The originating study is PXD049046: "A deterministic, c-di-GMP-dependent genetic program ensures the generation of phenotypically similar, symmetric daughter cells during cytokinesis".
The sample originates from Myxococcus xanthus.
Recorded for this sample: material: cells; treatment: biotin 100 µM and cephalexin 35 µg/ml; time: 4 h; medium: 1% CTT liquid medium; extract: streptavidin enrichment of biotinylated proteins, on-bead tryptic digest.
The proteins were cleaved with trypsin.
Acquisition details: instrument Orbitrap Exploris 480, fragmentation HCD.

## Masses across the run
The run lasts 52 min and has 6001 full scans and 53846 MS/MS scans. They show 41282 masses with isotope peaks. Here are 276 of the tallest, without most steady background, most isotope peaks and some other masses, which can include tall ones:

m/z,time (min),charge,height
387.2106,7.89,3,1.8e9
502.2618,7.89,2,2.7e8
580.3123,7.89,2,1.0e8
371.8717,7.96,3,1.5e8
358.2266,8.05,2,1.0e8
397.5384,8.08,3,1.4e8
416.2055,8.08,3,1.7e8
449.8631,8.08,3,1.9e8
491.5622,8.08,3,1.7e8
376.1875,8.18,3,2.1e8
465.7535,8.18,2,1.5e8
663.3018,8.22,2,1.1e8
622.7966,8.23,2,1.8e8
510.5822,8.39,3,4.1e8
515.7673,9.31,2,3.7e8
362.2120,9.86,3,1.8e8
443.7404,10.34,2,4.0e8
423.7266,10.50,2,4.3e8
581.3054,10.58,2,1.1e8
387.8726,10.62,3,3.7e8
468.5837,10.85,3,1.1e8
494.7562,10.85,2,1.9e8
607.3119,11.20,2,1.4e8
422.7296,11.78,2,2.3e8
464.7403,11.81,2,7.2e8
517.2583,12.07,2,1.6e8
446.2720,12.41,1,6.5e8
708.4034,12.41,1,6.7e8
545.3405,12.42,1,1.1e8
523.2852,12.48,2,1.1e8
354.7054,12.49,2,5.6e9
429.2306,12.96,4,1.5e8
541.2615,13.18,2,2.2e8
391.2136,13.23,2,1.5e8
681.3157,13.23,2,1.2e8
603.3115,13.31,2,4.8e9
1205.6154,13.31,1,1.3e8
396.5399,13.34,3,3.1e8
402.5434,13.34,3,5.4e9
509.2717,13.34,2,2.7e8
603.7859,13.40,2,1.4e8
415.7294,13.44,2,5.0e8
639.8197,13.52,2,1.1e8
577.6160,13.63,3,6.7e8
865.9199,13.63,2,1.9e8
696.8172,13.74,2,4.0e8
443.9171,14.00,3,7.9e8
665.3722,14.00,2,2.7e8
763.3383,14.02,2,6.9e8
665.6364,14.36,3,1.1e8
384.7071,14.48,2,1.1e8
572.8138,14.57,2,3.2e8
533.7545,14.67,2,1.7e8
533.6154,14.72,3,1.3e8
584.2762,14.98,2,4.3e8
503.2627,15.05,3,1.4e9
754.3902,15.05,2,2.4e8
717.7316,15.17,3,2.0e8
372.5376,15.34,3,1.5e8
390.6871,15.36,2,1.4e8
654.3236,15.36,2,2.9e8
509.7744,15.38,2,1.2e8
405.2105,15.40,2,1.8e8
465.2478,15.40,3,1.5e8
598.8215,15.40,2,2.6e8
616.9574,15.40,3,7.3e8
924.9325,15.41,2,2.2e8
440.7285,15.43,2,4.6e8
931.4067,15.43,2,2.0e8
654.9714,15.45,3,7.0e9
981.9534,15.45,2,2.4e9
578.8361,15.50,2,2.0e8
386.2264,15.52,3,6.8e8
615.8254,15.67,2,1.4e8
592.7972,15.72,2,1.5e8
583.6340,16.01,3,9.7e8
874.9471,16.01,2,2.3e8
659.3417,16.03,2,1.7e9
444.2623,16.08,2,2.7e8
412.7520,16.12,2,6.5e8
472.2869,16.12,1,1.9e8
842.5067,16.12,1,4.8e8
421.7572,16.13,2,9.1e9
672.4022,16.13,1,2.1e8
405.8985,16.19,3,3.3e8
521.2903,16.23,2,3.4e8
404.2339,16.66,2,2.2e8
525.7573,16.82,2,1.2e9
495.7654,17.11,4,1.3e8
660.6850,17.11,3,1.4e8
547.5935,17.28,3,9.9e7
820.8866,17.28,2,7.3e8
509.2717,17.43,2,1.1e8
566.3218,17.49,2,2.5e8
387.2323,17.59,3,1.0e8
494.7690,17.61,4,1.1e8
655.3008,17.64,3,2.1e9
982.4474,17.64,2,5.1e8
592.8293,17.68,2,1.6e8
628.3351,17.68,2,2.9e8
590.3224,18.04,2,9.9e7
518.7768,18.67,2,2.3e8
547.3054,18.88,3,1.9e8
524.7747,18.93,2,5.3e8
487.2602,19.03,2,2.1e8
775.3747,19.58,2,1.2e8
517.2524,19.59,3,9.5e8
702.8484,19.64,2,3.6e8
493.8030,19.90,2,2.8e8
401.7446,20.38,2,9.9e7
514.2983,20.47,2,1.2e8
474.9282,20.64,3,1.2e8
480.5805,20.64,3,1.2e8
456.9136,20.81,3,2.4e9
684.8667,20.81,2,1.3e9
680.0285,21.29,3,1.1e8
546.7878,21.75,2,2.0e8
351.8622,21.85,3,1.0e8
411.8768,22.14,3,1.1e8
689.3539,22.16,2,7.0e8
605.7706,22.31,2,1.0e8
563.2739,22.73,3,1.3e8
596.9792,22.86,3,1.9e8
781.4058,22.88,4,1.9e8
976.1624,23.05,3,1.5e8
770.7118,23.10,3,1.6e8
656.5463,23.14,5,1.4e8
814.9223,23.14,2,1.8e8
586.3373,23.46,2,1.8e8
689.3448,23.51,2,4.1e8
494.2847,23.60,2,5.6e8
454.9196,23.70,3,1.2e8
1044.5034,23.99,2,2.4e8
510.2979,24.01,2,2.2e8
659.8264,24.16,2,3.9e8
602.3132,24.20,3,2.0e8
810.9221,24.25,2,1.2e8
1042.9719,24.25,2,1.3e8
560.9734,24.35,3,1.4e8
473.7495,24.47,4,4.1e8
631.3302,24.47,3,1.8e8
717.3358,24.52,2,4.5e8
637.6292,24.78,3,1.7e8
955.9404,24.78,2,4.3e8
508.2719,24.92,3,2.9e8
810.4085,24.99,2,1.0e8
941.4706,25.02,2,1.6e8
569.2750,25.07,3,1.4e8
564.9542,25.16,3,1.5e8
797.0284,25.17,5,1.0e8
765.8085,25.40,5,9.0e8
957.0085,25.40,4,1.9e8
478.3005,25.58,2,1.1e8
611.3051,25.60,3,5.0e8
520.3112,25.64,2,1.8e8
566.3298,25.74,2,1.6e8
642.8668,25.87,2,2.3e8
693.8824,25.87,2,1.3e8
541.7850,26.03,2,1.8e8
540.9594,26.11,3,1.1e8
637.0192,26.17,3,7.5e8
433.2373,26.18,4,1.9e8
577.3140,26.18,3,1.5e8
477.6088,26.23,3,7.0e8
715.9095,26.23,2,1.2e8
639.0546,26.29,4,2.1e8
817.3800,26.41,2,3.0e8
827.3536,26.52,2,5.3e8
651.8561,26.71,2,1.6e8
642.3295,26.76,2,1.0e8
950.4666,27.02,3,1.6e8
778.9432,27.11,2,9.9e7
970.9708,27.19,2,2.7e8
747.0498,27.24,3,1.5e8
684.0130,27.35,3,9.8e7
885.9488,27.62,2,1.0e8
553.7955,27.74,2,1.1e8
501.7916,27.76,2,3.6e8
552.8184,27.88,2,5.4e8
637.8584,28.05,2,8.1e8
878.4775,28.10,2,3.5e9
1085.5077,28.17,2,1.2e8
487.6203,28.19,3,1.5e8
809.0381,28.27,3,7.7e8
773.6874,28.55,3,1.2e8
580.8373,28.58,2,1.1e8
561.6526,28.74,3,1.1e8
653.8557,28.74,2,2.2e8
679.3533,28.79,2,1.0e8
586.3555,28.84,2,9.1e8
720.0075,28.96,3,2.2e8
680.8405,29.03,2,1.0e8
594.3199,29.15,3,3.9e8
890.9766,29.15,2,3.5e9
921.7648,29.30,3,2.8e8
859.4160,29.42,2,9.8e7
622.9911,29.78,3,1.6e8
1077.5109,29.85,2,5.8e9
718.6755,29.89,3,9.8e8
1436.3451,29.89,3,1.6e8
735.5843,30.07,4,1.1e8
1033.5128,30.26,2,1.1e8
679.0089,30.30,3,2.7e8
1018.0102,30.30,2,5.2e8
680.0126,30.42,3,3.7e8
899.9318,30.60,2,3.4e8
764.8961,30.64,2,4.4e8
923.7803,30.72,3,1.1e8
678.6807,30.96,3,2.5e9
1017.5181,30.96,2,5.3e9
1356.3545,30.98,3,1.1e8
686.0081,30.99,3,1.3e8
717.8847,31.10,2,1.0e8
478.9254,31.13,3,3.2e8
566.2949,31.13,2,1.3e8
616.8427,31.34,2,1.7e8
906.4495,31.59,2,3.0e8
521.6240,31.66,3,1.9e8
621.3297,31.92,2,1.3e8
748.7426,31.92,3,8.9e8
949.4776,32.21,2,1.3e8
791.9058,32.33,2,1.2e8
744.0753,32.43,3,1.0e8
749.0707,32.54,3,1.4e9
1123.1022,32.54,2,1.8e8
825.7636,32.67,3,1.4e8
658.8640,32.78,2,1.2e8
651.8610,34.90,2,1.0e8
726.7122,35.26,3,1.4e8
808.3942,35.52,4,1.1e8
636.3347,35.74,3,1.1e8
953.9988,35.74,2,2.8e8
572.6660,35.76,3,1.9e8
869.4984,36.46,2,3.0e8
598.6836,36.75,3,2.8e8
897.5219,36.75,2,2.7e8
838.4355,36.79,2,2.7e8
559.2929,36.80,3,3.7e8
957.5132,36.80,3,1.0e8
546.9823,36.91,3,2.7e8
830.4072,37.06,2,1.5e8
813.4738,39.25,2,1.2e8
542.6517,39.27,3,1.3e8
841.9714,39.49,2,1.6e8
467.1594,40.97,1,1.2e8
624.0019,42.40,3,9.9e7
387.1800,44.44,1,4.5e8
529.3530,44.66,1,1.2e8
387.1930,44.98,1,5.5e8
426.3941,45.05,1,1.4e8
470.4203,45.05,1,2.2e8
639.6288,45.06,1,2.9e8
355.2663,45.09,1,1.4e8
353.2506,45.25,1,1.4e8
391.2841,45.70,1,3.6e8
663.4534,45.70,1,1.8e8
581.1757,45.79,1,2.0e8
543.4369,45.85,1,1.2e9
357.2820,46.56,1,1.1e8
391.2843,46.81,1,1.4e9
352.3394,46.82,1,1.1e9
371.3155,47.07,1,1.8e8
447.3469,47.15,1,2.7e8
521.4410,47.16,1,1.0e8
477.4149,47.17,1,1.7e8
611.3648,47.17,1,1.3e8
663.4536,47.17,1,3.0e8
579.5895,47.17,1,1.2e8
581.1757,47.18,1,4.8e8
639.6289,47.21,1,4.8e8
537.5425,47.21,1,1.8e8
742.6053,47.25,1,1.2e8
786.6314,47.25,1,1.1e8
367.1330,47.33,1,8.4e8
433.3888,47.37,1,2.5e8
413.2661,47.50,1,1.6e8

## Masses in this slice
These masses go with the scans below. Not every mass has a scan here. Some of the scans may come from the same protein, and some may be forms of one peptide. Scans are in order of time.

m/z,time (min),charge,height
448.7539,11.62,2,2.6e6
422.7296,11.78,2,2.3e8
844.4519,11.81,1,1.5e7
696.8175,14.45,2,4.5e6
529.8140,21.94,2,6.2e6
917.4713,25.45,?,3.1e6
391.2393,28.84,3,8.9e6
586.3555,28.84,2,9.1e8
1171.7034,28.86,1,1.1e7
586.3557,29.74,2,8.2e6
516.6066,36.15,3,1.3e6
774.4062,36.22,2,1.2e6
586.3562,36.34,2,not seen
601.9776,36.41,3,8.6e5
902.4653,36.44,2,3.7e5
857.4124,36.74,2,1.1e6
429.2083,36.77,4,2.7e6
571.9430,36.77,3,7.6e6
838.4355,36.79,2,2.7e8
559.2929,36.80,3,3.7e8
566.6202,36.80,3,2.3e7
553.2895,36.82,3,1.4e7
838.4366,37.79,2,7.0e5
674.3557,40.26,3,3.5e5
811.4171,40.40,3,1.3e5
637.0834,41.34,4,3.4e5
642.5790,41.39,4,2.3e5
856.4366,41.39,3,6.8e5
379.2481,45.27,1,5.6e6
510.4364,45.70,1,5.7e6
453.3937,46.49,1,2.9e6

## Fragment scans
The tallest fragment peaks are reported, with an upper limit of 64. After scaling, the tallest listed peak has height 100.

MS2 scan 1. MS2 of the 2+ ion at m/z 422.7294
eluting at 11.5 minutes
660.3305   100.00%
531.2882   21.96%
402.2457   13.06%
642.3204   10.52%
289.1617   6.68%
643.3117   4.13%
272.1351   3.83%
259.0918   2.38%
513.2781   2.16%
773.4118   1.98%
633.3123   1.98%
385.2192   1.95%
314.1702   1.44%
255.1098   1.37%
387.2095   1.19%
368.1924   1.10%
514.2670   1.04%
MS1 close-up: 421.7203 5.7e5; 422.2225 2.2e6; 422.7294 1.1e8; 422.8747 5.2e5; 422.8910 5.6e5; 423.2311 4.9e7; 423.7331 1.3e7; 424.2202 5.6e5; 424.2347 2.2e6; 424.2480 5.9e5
Ion assignments: 289.1617 is y2, 402.2457 is y3, 531.2882 is y4, 660.3305 is y5, 773.4118 is y6, 387.2095 is y6++, 314.1702 is b3, 272.1351 is y2-NH3, 385.2192 is y3-NH3, 513.2781 is y4-H2O, 514.2670 is y4-NH3, 642.3204 is y5-H2O, 259.0918 is int EE
Candidate: AIEELNR 99%
Source protein: diguanylate cyclase (MXAN_3705, Q1D632)

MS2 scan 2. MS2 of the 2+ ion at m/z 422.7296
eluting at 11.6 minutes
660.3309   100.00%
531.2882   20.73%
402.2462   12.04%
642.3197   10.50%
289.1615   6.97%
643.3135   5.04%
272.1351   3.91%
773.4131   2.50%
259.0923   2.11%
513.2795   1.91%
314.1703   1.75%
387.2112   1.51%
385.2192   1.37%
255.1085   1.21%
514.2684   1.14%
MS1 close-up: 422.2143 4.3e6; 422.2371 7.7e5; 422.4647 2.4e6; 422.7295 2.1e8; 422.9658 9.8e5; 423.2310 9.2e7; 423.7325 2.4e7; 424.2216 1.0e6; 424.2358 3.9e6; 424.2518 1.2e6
Same precursor as scan 1 and at about the same time. The peaks in common include that scan's b3, y2, y3, y4, y5, y6 and y6++.
Ion assignments: 289.1615 is y2, 402.2462 is y3, 531.2882 is y4, 660.3309 is y5, 773.4131 is y6, 387.2112 is y6++, 314.1703 is b3, 272.1351 is y2-NH3, 385.2192 is y3-NH3, 513.2795 is y4-H2O, 642.3197 is y5-H2O, 259.0923 is int EE
Candidate: AIEELNR 99%
Source protein: diguanylate cyclase (MXAN_3705, Q1D632)

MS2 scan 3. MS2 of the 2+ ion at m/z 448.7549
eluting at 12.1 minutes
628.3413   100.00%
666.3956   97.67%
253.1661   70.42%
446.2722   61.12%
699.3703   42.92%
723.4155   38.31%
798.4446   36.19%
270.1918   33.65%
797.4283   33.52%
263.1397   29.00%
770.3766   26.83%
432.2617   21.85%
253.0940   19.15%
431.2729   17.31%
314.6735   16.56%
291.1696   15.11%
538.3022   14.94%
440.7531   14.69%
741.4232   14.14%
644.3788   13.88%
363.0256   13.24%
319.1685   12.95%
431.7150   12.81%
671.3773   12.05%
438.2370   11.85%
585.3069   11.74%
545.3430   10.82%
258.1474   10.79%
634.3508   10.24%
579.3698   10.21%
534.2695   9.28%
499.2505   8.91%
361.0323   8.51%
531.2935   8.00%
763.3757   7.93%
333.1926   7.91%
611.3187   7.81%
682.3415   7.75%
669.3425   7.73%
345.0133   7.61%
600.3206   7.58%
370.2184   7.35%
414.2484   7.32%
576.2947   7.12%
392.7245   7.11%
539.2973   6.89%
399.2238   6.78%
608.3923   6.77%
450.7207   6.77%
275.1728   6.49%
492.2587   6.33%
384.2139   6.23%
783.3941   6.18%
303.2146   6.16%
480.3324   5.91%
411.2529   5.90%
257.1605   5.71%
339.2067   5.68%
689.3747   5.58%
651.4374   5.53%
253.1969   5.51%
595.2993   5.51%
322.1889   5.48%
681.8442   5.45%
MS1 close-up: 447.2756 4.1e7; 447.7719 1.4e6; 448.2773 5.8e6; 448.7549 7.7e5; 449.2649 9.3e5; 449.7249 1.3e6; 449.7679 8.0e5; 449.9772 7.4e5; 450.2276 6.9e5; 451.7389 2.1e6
Ion assignments: 303.2146 is y2, 579.3698 is y4, 666.3956 is y5, 797.4283 is y6, 399.2238 is y6++, 576.2947 is b5-H2O
Candidate: VMSYIRK 95%
Source protein: diguanylate cyclase (MXAN_3705, Q1D632)

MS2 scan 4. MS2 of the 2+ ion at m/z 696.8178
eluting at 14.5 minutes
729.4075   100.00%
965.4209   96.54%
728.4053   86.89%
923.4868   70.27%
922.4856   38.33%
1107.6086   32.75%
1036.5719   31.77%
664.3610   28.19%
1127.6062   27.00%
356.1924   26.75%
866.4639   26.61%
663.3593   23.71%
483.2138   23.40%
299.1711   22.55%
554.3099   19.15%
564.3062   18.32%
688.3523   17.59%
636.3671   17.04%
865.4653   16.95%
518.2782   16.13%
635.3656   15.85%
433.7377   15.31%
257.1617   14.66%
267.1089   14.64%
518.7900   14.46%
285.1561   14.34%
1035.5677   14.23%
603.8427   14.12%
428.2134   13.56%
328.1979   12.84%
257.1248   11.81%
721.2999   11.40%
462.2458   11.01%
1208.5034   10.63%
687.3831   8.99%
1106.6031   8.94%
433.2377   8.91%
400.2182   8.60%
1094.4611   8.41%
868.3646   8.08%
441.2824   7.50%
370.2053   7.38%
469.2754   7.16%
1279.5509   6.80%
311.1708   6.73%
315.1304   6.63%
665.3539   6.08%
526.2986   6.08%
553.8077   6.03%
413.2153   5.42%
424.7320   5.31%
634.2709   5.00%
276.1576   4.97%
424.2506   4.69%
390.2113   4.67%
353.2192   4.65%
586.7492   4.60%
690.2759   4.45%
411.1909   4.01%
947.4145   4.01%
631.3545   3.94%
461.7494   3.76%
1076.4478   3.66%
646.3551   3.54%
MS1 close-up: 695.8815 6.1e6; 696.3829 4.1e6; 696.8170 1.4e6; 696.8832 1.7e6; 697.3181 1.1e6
Ion assignments: 276.1576 is y2, 634.2709 is y5, 721.2999 is y6, 868.3646 is y7, 965.4209 is y8, 483.2138 is y8++, 1094.4611 is y9, 1208.5034 is y10, 1279.5509 is y11, 299.1711 is b3, 428.2134 is b4, 947.4145 is y8-H2O, 1076.4478 is y9-H2O, 411.1909 is b4-NH3, 400.2182 is a4, 315.1304 is int ANE, 690.2759 is int PFSDQD
Candidate: LANEPFSDQDEK 99%
Source protein: diguanylate cyclase (MXAN_3705, Q1D632)
Looks chimeric with: GGAVALGHPIGASGAR, charge 2, m/z 695.88; its peaks: 285.1561 is b4, 356.1924 is b5, 390.2113 is y4, 469.2754 is b6, 526.2986 is b7, 631.3545 is y7, 663.3593 is b8, 728.4053 is y8, 865.4653 is y9, 922.4856 is y10, 1035.5677 is y11, 1106.6031 is y12

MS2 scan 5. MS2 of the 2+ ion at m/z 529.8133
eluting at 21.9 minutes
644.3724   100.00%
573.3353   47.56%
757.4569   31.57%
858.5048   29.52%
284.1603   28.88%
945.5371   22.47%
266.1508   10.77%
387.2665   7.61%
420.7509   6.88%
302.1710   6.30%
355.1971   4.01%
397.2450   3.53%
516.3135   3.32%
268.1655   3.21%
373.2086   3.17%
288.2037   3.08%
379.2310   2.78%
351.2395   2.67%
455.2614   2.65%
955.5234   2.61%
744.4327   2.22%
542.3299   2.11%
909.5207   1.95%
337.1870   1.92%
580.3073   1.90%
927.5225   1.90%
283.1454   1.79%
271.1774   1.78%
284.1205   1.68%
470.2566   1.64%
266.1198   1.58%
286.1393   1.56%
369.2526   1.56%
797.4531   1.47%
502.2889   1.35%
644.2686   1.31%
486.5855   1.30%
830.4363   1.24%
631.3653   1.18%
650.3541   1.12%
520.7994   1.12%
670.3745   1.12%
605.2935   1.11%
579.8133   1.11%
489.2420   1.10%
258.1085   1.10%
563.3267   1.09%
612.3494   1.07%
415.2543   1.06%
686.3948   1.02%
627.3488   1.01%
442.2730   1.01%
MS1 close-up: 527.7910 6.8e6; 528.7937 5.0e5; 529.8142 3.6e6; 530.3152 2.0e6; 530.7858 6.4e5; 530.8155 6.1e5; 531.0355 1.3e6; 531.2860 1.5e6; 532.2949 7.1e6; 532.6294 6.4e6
Ion assignments: 288.2037 is y2, 516.3135 is y4, 573.3353 is y5, 644.3724 is y6, 757.4569 is y7, 379.2310 is y7++, 858.5048 is y8, 945.5371 is y9, 302.1710 is b3, 415.2543 is b4, 271.1774 is y2-NH3, 627.3488 is y6-NH3, 420.7509 is y8-H2O++, 927.5225 is y9-H2O, 284.1603 is b3-H2O, 397.2450 is b4-H2O, 258.1085 is int AGE, 286.1393 is int GEV, 373.2086 is int STIA
Candidate: LSTIAGEVLR 99%
Source protein: diguanylate cyclase (MXAN_3705, Q1D632)

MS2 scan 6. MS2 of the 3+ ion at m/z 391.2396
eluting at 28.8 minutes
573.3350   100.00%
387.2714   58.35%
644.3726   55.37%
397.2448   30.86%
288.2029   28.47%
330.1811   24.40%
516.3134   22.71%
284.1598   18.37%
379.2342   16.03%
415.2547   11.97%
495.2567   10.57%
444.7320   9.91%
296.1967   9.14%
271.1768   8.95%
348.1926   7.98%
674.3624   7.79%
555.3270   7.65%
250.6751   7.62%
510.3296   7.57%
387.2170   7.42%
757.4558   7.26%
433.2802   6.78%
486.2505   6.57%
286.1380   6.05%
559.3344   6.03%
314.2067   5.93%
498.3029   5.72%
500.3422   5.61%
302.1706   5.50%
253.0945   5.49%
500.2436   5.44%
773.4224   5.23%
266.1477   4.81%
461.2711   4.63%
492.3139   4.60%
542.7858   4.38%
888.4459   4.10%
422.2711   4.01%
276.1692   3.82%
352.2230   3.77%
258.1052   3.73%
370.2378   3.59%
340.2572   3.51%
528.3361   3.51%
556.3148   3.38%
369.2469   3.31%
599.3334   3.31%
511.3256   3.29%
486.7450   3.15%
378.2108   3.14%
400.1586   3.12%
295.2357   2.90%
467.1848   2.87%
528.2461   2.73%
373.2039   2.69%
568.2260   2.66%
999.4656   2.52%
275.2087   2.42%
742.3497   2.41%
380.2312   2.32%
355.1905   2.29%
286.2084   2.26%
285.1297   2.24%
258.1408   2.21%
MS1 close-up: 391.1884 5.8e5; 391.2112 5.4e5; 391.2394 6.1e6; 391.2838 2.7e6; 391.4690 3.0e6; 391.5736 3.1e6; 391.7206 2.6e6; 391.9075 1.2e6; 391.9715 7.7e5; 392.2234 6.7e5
Compared with scan 5, this peptide measures about 113.08 Da heavier. Recurring here: scan 5's y2, y4, y5, y6, y7 and y7++. Shifted by that mass: scan 5's b3 to 415.2547 (b4 here), b4 to 528.3361 (b5 here).
Ion assignments: 288.2029 is y2, 387.2714 is y3, 516.3134 is y4, 573.3350 is y5, 644.3726 is y6, 757.4558 is y7, 379.2342 is y7++, 314.2067 is b3, 415.2547 is b4, 528.3361 is b5, 271.1768 is y2-NH3, 498.3029 is y4-H2O, 555.3270 is y5-H2O, 296.1967 is b3-H2O, 397.2448 is b4-H2O, 510.3296 is b5-H2O, 500.3422 is a5, 284.1598 is int LST-H2O, 286.1380 is int GEV, 302.1706 is int LST
Candidate: LLSTIAGEVLR 99%
Source protein: diguanylate cyclase (MXAN_3705, Q1D632)

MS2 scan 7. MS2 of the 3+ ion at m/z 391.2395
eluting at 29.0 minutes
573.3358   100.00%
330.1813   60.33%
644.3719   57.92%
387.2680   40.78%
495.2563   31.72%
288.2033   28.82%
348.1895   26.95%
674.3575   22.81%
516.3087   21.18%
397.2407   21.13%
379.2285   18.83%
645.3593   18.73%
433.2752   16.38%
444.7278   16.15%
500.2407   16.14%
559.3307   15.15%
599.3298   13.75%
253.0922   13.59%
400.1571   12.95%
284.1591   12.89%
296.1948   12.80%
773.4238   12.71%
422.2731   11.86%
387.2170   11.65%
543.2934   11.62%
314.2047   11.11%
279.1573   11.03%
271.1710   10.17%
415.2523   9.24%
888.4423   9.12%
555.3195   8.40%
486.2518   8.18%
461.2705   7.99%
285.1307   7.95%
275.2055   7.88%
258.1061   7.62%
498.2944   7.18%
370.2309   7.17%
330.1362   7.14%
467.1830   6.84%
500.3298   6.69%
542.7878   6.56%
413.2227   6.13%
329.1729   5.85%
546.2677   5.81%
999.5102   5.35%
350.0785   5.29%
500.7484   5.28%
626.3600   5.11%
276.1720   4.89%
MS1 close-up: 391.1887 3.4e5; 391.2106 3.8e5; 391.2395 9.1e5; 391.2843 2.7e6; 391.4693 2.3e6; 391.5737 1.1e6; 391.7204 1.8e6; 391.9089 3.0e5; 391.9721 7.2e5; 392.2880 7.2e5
The same precursor as scan 6 and at about the same time. Shared peaks include scan 6's b3, b4, y2, y3, y4, y5, y6 and y7++.
Ion assignments: 288.2033 is y2, 387.2680 is y3, 516.3087 is y4, 573.3358 is y5, 644.3719 is y6, 379.2285 is y7++, 314.2047 is b3, 415.2523 is b4, 271.1710 is y2-NH3, 498.2944 is y4-H2O, 555.3195 is y5-H2O, 626.3600 is y6-H2O, 296.1948 is b3-H2O, 397.2407 is b4-H2O, 258.1061 is int AGE
Candidate: LLSTIAGEVLR 99%
Source protein: diguanylate cyclase (MXAN_3705, Q1D632)

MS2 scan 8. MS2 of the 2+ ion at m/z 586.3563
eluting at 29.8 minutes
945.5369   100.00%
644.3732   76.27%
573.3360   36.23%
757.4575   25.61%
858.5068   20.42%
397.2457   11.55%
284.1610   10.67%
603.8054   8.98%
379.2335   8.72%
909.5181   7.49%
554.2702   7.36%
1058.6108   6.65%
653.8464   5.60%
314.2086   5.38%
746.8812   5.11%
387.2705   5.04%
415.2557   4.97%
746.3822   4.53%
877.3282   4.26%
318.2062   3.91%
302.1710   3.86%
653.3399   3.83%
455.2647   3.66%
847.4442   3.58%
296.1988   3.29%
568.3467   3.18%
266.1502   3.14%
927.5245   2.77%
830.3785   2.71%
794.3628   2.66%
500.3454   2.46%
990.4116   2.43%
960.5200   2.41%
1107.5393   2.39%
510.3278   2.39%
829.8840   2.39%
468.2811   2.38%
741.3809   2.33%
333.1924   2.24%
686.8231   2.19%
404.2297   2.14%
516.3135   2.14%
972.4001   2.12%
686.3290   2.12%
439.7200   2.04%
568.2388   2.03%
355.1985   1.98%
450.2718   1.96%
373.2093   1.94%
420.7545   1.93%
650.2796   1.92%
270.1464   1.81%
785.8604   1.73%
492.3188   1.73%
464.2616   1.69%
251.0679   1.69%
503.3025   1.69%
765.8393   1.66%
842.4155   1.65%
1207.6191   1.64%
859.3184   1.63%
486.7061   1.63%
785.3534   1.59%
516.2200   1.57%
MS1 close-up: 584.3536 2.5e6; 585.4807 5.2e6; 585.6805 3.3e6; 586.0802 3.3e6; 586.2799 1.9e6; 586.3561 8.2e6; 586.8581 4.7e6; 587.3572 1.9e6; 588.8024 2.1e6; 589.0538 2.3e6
The same neutral mass as scan 6, in a different charge state. Recurring here: that scan's b3, b4, y3, y4, y5, y6, y7 and y7++.
Ion assignments: 387.2705 is y3, 516.3135 is y4, 573.3360 is y5, 644.3732 is y6, 757.4575 is y7, 379.2335 is y7++, 858.5068 is y8, 945.5369 is y9, 1058.6108 is y10, 314.2086 is b3, 415.2557 is b4, 420.7545 is y8-H2O++, 927.5245 is y9-H2O, 464.2616 is y9-H2O++, 296.1988 is b3-H2O, 397.2457 is b4-H2O, 510.3278 is b5-H2O, 284.1610 is int LST-H2O, 302.1710 is int LST, 373.2093 is int STIA
Candidate: LLSTIAGEVLR 99%
Source protein: diguanylate cyclase (MXAN_3705, Q1D632)

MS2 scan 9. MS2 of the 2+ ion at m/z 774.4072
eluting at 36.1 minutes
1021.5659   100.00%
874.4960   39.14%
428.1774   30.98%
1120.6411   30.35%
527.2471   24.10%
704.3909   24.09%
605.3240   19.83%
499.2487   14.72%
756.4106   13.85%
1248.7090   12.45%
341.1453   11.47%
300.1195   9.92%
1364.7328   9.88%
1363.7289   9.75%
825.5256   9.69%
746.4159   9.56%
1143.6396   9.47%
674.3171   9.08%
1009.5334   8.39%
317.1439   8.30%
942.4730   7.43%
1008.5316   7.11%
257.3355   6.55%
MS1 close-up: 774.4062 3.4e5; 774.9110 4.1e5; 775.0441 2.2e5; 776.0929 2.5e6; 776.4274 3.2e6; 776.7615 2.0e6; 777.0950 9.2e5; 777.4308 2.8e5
Ion assignments: 605.3240 is y5, 704.3909 is y6, 874.4960 is y8, 1021.5659 is y9, 1120.6411 is y10, 1248.7090 is y11, 1363.7289 is y12, 300.1195 is b3, 428.1774 is b4, 527.2471 is b5, 674.3171 is b6, 499.2487 is a5, 341.1453 is int PDQ, 1364.7328 is y12 isotope
Candidate: SPDQVFVAVLESTR 99%
Source protein: diguanylate cyclase (MXAN_3705, Q1D632)

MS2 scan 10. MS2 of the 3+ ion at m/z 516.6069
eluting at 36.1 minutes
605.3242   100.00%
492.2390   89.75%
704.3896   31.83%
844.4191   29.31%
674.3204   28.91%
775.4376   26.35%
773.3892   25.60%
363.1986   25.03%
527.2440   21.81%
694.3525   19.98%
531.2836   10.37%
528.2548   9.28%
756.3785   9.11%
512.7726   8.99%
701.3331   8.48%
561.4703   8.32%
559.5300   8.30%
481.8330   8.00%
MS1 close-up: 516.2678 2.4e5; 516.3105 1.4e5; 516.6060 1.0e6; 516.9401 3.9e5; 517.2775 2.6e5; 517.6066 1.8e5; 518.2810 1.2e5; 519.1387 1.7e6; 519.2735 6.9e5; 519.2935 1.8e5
The same neutral mass as scan 9, at another charge and at about the same time. The peaks in common include scan 9's b5, b6, y5 and y6.
Ion assignments: 363.1986 is y3, 492.2390 is y4, 605.3242 is y5, 704.3896 is y6, 775.4376 is y7, 527.2440 is b5, 674.3204 is b6, 773.3892 is b7, 844.4191 is b8
Candidate: SPDQVFVAVLESTR 99%
Source protein: diguanylate cyclase (MXAN_3705, Q1D632)

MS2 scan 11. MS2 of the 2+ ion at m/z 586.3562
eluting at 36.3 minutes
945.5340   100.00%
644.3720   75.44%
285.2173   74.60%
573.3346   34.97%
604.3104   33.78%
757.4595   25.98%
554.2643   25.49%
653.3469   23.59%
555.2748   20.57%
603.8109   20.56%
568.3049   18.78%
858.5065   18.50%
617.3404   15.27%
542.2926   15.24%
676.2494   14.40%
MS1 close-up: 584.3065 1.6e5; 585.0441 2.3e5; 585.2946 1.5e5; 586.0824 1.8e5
Same precursor as scan 8, but 7 min later. The peaks in common include that scan's y5, y6, y7, y8 and y9.
Ion assignments: 573.3346 is y5, 644.3720 is y6, 757.4595 is y7, 858.5065 is y8, 945.5340 is y9
Candidate: LLSTIAGEVLR 99%
Source protein: diguanylate cyclase (MXAN_3705, Q1D632)

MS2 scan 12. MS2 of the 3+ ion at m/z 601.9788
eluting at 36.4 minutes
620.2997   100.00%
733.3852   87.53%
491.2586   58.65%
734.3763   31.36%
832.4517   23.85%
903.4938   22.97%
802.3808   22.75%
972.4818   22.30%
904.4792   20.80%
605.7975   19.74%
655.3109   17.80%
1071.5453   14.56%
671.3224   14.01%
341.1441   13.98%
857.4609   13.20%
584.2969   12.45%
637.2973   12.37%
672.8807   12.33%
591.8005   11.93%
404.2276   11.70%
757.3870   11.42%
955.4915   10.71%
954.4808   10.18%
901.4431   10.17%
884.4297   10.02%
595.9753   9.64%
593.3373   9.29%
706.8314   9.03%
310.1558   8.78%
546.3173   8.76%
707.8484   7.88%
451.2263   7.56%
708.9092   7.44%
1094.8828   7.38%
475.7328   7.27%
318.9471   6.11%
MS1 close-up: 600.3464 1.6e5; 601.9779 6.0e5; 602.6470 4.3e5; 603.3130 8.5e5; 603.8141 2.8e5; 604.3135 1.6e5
Ion assignments: 404.2276 is y3, 491.2586 is y4, 620.2997 is y5, 733.3852 is y6, 832.4517 is y7, 903.4938 is y8, 655.3109 is b7, 802.3808 is b8, 901.4431 is b9, 972.4818 is b10, 1071.5453 is b11, 637.2973 is b7-H2O, 884.4297 is b9-NH3, 954.4808 is b10-H2O, 595.9753 is prec-H2O+++, 341.1441 is int PDQ, 955.4915 is b10-H2O isotope
Candidate: AGSPDQVFVAVLESTRQ 99%
Source protein: diguanylate cyclase (MXAN_3705, Q1D632)

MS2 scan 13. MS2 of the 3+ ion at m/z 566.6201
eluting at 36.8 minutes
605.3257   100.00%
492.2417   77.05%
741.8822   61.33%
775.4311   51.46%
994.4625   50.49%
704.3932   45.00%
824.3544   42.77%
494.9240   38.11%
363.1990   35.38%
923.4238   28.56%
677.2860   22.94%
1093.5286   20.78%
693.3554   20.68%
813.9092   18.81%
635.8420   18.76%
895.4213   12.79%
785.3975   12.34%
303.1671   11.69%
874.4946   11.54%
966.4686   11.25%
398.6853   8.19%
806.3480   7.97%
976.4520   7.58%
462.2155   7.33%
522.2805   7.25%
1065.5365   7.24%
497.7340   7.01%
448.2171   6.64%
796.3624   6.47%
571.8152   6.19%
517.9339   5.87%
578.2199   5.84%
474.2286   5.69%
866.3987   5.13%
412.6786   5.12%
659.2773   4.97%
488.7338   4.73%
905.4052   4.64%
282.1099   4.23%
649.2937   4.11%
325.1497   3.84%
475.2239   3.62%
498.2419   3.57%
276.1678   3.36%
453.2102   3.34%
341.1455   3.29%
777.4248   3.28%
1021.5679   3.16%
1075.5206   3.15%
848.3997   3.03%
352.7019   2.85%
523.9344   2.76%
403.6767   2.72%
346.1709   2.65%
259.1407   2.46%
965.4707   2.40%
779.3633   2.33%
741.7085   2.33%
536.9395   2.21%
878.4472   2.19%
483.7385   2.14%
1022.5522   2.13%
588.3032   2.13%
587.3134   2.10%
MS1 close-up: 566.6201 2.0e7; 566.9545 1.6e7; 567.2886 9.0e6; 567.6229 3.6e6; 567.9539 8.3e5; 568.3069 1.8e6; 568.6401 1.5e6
Against scan 9, this peptide measures about 150.04 Da heavier. The peaks in common include scan 9's y5, y6, y8 and y9. Moved by the same mass: scan 9's b4 to 578.2199 (b6 here), b5 to 677.2860 (b7 here), b6 to 824.3544 (b8 here).
Ion assignments: 276.1678 is y2, 363.1990 is y3, 492.2417 is y4, 605.3257 is y5, 303.1671 is y5++, 704.3932 is y6, 352.7019 is y6++, 775.4311 is y7, 874.4946 is y8, 1021.5679 is y9, 693.3554 is y12++, 741.8822 is y13++, 494.9240 is y13+++, 785.3975 is y14++, 523.9344 is y14+++, 813.9092 is y15++, 578.2199 is b6, 677.2860 is b7, 824.3544 is b8, 923.4238 is b9, 994.4625 is b10, 1093.5286 is b11, 259.1407 is y2-NH3, 346.1709 is y3-NH3, 474.2286 is y4-H2O, 587.3134 is y5-H2O, 588.3032 is y5-NH3, 659.2773 is b7-H2O, 806.3480 is b8-H2O, 905.4052 is b9-H2O, 976.4520 is b10-H2O, 1075.5206 is b11-H2O, 649.2937 is a7, 796.3624 is a8, 966.4686 is a10, 1065.5365 is a11
Candidate: AGSPDQVFVAVLESTR with a sodium ion in place of a proton (+21.982 Da) (unlocalised) 90%
Source protein: diguanylate cyclase (MXAN_3705, Q1D632)

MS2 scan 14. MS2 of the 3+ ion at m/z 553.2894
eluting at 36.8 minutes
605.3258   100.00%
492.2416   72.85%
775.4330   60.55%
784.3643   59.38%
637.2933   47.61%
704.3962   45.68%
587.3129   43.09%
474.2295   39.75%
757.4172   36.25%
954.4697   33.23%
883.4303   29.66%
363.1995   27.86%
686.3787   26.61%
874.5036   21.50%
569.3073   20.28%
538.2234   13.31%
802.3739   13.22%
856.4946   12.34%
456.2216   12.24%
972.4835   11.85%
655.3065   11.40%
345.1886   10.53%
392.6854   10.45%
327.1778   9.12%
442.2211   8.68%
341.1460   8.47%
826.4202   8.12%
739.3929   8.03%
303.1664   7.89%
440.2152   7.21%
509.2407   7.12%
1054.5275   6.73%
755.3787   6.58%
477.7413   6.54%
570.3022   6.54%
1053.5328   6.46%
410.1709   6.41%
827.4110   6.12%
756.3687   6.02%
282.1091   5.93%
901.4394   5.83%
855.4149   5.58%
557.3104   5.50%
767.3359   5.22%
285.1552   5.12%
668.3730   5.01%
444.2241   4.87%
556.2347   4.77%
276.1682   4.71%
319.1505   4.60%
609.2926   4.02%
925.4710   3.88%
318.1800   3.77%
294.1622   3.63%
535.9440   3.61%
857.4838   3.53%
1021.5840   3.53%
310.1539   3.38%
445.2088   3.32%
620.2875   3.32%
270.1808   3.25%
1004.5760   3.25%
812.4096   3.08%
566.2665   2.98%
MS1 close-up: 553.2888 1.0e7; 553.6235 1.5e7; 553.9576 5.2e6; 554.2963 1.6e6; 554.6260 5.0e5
Ion assignments: 276.1682 is y2, 363.1995 is y3, 492.2416 is y4, 605.3258 is y5, 303.1664 is y5++, 704.3962 is y6, 775.4330 is y7, 874.5036 is y8, 1021.5840 is y9, 410.1709 is b5, 538.2234 is b6, 637.2933 is b7, 784.3643 is b8, 883.4303 is b9, 954.4697 is b10, 1053.5328 is b11, 345.1886 is y3-H2O, 474.2295 is y4-H2O, 587.3129 is y5-H2O, 294.1622 is y5-H2O++, 686.3787 is y6-H2O, 757.4172 is y7-H2O, 856.4946 is y8-H2O, 857.4838 is y8-NH3, 767.3359 is b8-NH3, 756.3687 is a8, 270.1808 is int VAV, 282.1091 is int S[-18.0106]PD, 318.1800 is int FVA, 341.1460 is int PDQ, 440.2152 is int PDQV, 1054.5275 is b11 isotope
Candidate: AGS[-18.0106]PDQVFVAVLESTR 45%; or AGSPD[-18.0106]QVFVAVLESTR 40%
Source protein: diguanylate cyclase (MXAN_3705, Q1D632)

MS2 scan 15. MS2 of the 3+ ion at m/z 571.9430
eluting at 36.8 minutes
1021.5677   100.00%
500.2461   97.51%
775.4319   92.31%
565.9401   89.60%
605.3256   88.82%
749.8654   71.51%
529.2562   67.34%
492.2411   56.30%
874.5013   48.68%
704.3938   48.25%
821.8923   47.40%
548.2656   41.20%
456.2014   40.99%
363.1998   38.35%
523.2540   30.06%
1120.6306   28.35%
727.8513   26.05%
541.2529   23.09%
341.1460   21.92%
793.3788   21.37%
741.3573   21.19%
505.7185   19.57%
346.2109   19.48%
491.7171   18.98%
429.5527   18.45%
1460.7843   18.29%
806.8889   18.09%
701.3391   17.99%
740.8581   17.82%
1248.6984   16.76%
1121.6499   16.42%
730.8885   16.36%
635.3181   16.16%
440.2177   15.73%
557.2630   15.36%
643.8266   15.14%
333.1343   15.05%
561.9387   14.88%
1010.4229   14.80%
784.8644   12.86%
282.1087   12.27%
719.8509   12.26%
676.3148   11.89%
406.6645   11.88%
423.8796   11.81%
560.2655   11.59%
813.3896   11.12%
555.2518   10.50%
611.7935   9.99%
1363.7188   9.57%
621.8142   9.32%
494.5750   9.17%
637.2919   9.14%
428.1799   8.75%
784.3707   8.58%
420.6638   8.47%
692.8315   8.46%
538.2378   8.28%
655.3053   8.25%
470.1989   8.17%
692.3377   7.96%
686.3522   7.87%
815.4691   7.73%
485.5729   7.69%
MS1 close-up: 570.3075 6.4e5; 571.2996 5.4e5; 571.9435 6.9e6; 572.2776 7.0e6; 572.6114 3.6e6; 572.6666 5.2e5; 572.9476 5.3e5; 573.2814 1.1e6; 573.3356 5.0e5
Relative to scan 13, the neutral mass is about 15.97 Da heavier. Recurring here: scan 13's y3, y4, y5, y6, y7, y8 and y9. Shifted by that mass, divided by the ion's charge: that scan's b10 to 1010.4229, y12++ to 701.3391, y13++ to 749.8654, y13+++ to 500.2461, y14++ to 793.3788.
Ion assignments: 363.1998 is y3, 492.2411 is y4, 605.3256 is y5, 704.3938 is y6, 775.4319 is y7, 874.5013 is y8, 1021.5677 is y9, 1120.6306 is y10, 1248.6984 is y11, 701.3391 is y12++, 749.8654 is y13++, 500.2461 is y13+++, 793.3788 is y14++, 529.2562 is y14+++, 821.8923 is y15++, 548.2656 is y15+++, 1010.4229 is b10, 692.3377 is y12-H2O++, 692.8315 is y12-NH3++, 740.8581 is y13-H2O++, 741.3573 is y13-NH3++, 784.3707 is y14-H2O++, 784.8644 is y14-NH3++, 565.9401 is prec-H2O+++, 346.2109 is int VFV
Candidate: AGSPDQVFVAVLESTR with a calcium ion in place of two protons (+37.947 Da) (unlocalised) 90%
Source protein: diguanylate cyclase (MXAN_3705, Q1D632)

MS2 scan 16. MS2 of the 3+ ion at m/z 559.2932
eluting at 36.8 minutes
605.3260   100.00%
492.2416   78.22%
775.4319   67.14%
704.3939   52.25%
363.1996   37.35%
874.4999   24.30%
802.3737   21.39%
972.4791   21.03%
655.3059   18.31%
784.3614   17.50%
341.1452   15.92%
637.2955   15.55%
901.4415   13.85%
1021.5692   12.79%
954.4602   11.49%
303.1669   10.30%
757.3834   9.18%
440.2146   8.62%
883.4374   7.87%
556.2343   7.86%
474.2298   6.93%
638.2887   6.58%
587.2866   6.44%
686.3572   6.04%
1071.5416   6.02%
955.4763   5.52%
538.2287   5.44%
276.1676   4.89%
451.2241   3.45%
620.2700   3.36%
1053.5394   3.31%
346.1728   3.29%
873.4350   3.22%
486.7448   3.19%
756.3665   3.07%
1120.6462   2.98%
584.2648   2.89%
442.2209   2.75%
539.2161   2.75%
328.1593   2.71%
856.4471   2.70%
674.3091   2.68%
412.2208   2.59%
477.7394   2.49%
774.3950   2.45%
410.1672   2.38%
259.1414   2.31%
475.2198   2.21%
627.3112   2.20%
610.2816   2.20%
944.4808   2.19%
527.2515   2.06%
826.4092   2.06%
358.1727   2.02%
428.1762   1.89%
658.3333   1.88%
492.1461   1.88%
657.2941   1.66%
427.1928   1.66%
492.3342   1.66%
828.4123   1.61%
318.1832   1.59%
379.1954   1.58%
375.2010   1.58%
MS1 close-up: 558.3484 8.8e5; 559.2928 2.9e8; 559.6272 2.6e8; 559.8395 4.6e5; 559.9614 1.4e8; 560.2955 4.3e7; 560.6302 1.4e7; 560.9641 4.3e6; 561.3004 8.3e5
Against scan 13, the neutral mass is about 21.98 Da lighter. Recurring here: that scan's y3, y4, y5, y5++, y6, y7, y8 and y9. Shifted by that mass: scan 13's b6 to 556.2343, b7 to 655.3059, b8 to 802.3737, b9 to 901.4415, b10 to 972.4791.
Ion assignments: 276.1676 is y2, 363.1996 is y3, 492.2416 is y4, 605.3260 is y5, 303.1669 is y5++, 704.3939 is y6, 775.4319 is y7, 874.4999 is y8, 1021.5692 is y9, 1120.6462 is y10, 428.1762 is b5, 556.2343 is b6, 655.3059 is b7, 802.3737 is b8, 901.4415 is b9, 972.4791 is b10, 1071.5416 is b11, 259.1414 is y2-NH3, 346.1728 is y3-NH3, 474.2298 is y4-H2O, 475.2198 is y4-NH3, 410.1672 is b5-H2O, 538.2287 is b6-H2O, 637.2955 is b7-H2O, 784.3614 is b8-H2O, 883.4374 is b9-H2O, 954.4602 is b10-H2O, 1053.5394 is b11-H2O, 627.3112 is a7, 944.4808 is a10, 318.1832 is int FVA, 341.1452 is int PDQ, 375.2010 is int QVF, 440.2146 is int PDQV, 587.2866 is int PDQVF
Candidate: AGSPDQVFVAVLESTR 99%
Source protein: diguanylate cyclase (MXAN_3705, Q1D632)

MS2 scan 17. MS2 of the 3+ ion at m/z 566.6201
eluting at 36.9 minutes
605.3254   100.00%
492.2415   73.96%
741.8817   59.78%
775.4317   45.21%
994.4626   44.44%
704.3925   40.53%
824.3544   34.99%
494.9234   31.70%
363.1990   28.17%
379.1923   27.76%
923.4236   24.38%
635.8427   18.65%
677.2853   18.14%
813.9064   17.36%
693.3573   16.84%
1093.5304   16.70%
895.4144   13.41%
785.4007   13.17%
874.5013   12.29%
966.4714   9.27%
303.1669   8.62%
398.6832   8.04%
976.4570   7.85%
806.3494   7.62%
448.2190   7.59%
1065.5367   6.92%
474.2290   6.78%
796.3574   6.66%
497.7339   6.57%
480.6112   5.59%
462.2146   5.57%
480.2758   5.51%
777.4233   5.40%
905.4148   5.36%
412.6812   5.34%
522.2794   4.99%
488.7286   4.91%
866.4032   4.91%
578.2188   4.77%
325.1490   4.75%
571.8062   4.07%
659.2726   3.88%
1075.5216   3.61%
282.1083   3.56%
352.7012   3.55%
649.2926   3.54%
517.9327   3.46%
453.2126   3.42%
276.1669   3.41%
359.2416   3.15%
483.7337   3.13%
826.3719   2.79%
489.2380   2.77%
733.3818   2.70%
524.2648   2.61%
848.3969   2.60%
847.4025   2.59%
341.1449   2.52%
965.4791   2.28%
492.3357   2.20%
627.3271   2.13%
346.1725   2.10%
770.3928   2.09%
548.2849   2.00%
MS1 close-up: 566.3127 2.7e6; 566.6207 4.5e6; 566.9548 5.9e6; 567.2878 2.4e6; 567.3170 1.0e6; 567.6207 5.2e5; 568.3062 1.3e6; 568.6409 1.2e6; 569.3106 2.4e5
The same precursor as scan 13 and at about the same time. The peaks in common include scan 13's y6++, y7, y8, y12++, y13++, y13+++, y14++ and y15++.
Ion assignments: 276.1669 is y2, 363.1990 is y3, 492.2415 is y4, 605.3254 is y5, 303.1669 is y5++, 704.3925 is y6, 352.7012 is y6++, 775.4317 is y7, 874.5013 is y8, 693.3573 is y12++, 741.8817 is y13++, 494.9234 is y13+++, 785.4007 is y14++, 813.9064 is y15++, 578.2188 is b6, 677.2853 is b7, 824.3544 is b8, 923.4236 is b9, 994.4626 is b10, 1093.5304 is b11, 346.1725 is y3-NH3, 474.2290 is y4-H2O, 659.2726 is b7-H2O, 806.3494 is b8-H2O, 905.4148 is b9-H2O, 976.4570 is b10-H2O, 1075.5216 is b11-H2O, 649.2926 is a7, 796.3574 is a8, 966.4714 is a10, 1065.5367 is a11
Candidate: AGSPDQVFVAVLESTR, carrying a sodium ion in place of a proton (+21.982 Da) at an undetermined site 90%
Source protein: diguanylate cyclase (MXAN_3705, Q1D632)

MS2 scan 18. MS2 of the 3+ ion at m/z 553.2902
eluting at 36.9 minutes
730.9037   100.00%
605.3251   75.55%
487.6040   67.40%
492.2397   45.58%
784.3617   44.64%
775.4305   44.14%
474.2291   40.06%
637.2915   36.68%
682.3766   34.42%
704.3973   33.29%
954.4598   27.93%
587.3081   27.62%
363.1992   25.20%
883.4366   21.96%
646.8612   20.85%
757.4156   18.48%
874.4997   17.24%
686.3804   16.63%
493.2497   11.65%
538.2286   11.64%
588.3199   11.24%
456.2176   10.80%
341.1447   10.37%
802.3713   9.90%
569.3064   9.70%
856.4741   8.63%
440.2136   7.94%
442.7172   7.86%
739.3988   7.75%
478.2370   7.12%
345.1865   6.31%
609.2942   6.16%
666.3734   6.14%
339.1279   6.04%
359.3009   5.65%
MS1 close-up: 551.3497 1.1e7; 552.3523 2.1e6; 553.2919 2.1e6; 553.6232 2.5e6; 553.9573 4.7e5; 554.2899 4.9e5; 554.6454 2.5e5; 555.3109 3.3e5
Compared with scan 16, the neutral mass is about 18.01 Da lighter. Recurring here: that scan's y3, y4, y5, y6, y7 and y8. Moved by the same mass: scan 16's b6 to 538.2286, b7 to 637.2915, b8 to 784.3617, b9 to 883.4366, b10 to 954.4598.
Ion assignments: 363.1992 is y3, 492.2397 is y4, 605.3251 is y5, 704.3973 is y6, 775.4305 is y7, 874.4997 is y8, 682.3766 is y12++, 730.9037 is y13++, 538.2286 is b6, 637.2915 is b7, 784.3617 is b8, 883.4366 is b9, 954.4598 is b10, 345.1865 is y3-H2O, 474.2291 is y4-H2O, 587.3081 is y5-H2O, 686.3804 is y6-H2O, 757.4156 is y7-H2O, 856.4741 is y8-H2O, 339.1279 is int GS[-18.0106]PD, 341.1447 is int PDQ, 440.2136 is int PDQV
Candidate: AGS[-18.0106]PDQVFVAVLESTR 65%; or AGSPD[-18.0106]QVFVAVLESTR 20%
Source protein: diguanylate cyclase (MXAN_3705, Q1D632)

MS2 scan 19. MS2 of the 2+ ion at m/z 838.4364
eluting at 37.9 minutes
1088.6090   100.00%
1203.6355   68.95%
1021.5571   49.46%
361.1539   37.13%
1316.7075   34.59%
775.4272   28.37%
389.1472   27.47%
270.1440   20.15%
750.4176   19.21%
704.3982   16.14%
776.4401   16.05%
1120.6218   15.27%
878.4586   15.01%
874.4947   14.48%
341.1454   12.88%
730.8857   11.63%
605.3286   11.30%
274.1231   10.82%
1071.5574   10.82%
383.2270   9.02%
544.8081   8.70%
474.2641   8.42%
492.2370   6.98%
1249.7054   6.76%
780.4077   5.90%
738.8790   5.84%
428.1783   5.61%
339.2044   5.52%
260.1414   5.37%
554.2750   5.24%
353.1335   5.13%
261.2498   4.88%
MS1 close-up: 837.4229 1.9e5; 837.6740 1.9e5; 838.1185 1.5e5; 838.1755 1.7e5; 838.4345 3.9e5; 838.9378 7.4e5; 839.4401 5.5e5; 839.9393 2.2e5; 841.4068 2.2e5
Same neutral mass as scan 16, at another charge. Shared peaks include that scan's b11, y4, y5, y6, y7, y8, y9 and y10.
Ion assignments: 492.2370 is y4, 605.3286 is y5, 704.3982 is y6, 775.4272 is y7, 874.4947 is y8, 1021.5571 is y9, 1120.6218 is y10, 730.8857 is y13++, 428.1783 is b5, 1071.5574 is b11, 341.1454 is int PDQ
Candidate: AGSPDQVFVAVLESTR 99%
Source protein: diguanylate cyclase (MXAN_3705, Q1D632)

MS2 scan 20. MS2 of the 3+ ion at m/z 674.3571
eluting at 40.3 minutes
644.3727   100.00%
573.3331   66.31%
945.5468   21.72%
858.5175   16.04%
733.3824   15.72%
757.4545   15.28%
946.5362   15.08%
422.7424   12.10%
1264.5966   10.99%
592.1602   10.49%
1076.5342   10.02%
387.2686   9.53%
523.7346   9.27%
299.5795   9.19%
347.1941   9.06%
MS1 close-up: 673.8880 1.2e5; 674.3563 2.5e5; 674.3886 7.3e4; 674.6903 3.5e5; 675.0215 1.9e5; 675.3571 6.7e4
Against scan 8, the neutral mass is about 849.35 Da heavier. Recurring here: scan 8's y3, y5, y6, y7, y8 and y9. Shifted by that mass: that scan's b4 to 1264.5966 (b11 here).
Ion assignments: 387.2686 is y3, 573.3331 is y5, 644.3727 is y6, 757.4545 is y7, 858.5175 is y8, 945.5468 is y9, 1076.5342 is b9, 1264.5966 is b11
Candidate: FSDQDEKLLSTIAGEVLR 90%
Source protein: diguanylate cyclase (MXAN_3705, Q1D632)

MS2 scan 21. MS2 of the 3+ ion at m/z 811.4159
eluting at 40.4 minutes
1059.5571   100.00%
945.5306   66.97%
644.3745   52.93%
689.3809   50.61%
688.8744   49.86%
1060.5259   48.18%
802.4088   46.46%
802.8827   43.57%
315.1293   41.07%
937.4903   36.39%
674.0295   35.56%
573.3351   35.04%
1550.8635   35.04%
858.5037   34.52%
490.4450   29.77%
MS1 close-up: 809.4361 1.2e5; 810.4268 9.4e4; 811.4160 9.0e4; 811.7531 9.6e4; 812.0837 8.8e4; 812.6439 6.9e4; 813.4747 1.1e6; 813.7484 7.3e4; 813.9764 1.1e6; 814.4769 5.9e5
Relative to scan 20, the neutral mass is about 411.18 Da heavier. Recurring here: that scan's y5, y6, y8 and y9.
Ion assignments: 573.3351 is y5, 644.3745 is y6, 858.5037 is y8, 945.5306 is y9, 937.4903 is y17++, 1059.5571 is y19++, 315.1293 is b3
Candidate: ANEPFSDQDEKLLSTIAGEVLR 90%
Source protein: diguanylate cyclase (MXAN_3705, Q1D632)

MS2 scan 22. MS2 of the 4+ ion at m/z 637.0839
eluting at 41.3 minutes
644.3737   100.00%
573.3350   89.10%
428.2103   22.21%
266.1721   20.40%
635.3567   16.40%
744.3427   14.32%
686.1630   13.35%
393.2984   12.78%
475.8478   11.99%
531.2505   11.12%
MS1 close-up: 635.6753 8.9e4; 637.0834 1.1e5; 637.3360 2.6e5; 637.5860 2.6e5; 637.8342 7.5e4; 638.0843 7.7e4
Compared with scan 21, this peptide measures about 113.08 Da heavier. Recurring here: that scan's y5 and y6. Shifted by that mass: scan 21's b3 to 428.2103 (b4 here).
Ion assignments: 573.3350 is y5, 644.3737 is y6, 428.2103 is b4, 744.3427 is b13++
Candidate: LANEPFSDQDEKLLSTIAGEVLR 60%
Source protein: diguanylate cyclase (MXAN_3705, Q1D632), if the peptide is right

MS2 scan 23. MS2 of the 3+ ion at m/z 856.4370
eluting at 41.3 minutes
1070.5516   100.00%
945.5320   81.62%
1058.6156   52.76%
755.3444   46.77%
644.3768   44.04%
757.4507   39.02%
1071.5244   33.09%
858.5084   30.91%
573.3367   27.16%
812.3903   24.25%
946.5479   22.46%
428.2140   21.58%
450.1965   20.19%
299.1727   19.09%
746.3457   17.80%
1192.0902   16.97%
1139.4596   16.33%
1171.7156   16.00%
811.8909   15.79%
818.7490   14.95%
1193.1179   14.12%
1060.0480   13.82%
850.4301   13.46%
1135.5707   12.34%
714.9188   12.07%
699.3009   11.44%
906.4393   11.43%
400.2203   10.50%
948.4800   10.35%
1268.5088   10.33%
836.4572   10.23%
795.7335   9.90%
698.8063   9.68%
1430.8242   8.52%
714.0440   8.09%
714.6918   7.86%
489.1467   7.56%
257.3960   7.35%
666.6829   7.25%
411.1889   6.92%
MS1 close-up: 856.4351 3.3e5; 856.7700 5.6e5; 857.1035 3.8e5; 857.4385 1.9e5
Compared with scan 21, this peptide measures about 135.06 Da heavier. The peaks in common include that scan's y5, y6, y8 and y9.
Ion assignments: 573.3367 is y5, 644.3768 is y6, 757.4507 is y7, 858.5084 is y8, 945.5320 is y9, 1058.6156 is y10, 1171.7156 is y11, 714.9188 is y13++, 836.4572 is y15++, 948.4800 is y17++, 1070.5516 is y19++, 1192.0902 is y21++, 299.1727 is b3, 428.2140 is b4, 1139.4596 is b10, 1268.5088 is b11, 698.8063 is b12++, 755.3444 is b13++, 811.8909 is b14++, 411.1889 is b4-NH3, 746.3457 is b13-H2O++, 400.2203 is a4, 850.4301 is prec-H2O+++, 812.3903 is b14++ isotope
Candidate: LANEPFSDQDEKLLSTIAGEVLR, carrying a sodium ion in place of a proton (+21.982 Da) at an undetermined site 90%
Source protein: diguanylate cyclase (MXAN_3705, Q1D632)

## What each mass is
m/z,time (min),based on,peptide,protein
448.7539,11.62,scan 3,VMSYIRK,diguanylate cyclase (Q1D632)
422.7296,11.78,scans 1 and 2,AIEELNR,diguanylate cyclase (Q1D632)
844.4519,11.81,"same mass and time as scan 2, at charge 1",AIEELNR,diguanylate cyclase (Q1D632)
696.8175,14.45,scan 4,LANEPFSDQDEK,diguanylate cyclase (Q1D632)
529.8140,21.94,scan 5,LSTIAGEVLR,diguanylate cyclase (Q1D632)
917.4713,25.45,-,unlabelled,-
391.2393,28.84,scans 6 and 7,LLSTIAGEVLR,diguanylate cyclase (Q1D632)
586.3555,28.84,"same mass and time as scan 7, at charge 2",LLSTIAGEVLR,diguanylate cyclase (Q1D632)
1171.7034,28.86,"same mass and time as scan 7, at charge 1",LLSTIAGEVLR,diguanylate cyclase (Q1D632)
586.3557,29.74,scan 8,LLSTIAGEVLR,diguanylate cyclase (Q1D632)
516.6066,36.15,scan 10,SPDQVFVAVLESTR,diguanylate cyclase (Q1D632)
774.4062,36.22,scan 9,SPDQVFVAVLESTR,diguanylate cyclase (Q1D632)
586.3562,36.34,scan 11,LLSTIAGEVLR,diguanylate cyclase (Q1D632)
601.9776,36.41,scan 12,AGSPDQVFVAVLESTRQ,diguanylate cyclase (Q1D632)
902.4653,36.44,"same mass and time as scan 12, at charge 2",AGSPDQVFVAVLESTRQ,diguanylate cyclase (Q1D632)
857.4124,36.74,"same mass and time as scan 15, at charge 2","AGSPDQVFVAVLESTR plus a calcium ion in place of two protons (+37.947 Da), site not determined",diguanylate cyclase (Q1D632)
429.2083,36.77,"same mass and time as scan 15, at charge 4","AGSPDQVFVAVLESTR, carrying a calcium ion in place of two protons (+37.947 Da) at an undetermined site",diguanylate cyclase (Q1D632)
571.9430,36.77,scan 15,"AGSPDQVFVAVLESTR, carrying a calcium ion in place of two protons (+37.947 Da) at an undetermined site",diguanylate cyclase (Q1D632)
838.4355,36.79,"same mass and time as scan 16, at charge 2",AGSPDQVFVAVLESTR,diguanylate cyclase (Q1D632)
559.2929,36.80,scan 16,AGSPDQVFVAVLESTR,diguanylate cyclase (Q1D632)
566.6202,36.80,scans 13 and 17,AGSPDQVFVAVLESTR + a sodium ion in place of a proton (+21.982 Da) (site open),diguanylate cyclase (Q1D632)
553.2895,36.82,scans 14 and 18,AGS[-18.0106]PDQVFVAVLESTR (site uncertain),diguanylate cyclase (Q1D632)
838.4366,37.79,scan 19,AGSPDQVFVAVLESTR,diguanylate cyclase (Q1D632)
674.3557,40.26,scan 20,FSDQDEKLLSTIAGEVLR,diguanylate cyclase (Q1D632)
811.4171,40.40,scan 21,ANEPFSDQDEKLLSTIAGEVLR,diguanylate cyclase (Q1D632)
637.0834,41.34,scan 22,LANEPFSDQDEKLLSTIAGEVLR (uncertain),"diguanylate cyclase (Q1D632), if the peptide is right"
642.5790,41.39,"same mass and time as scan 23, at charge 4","LANEPFSDQDEKLLSTIAGEVLR plus a sodium ion in place of a proton (+21.982 Da), site not determined",diguanylate cyclase (Q1D632)
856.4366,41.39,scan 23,LANEPFSDQDEKLLSTIAGEVLR with a sodium ion in place of a proton (+21.982 Da); the site is not settled,diguanylate cyclase (Q1D632)
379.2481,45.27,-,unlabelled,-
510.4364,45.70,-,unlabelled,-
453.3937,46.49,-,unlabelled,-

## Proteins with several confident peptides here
- Scans 1, 2, 3, 4, 5, 6, 7, 8, 9, 10, 11, 12, 13, 14, 15, 16, 17, 18, 19, 20, 21 and 23: 11 peptides of diguanylate cyclase (MXAN_3705, Q1D632). These scans cover residues 323-345, 352-358 and 369-392 of its 710 residues. Scan 22 may belong here too.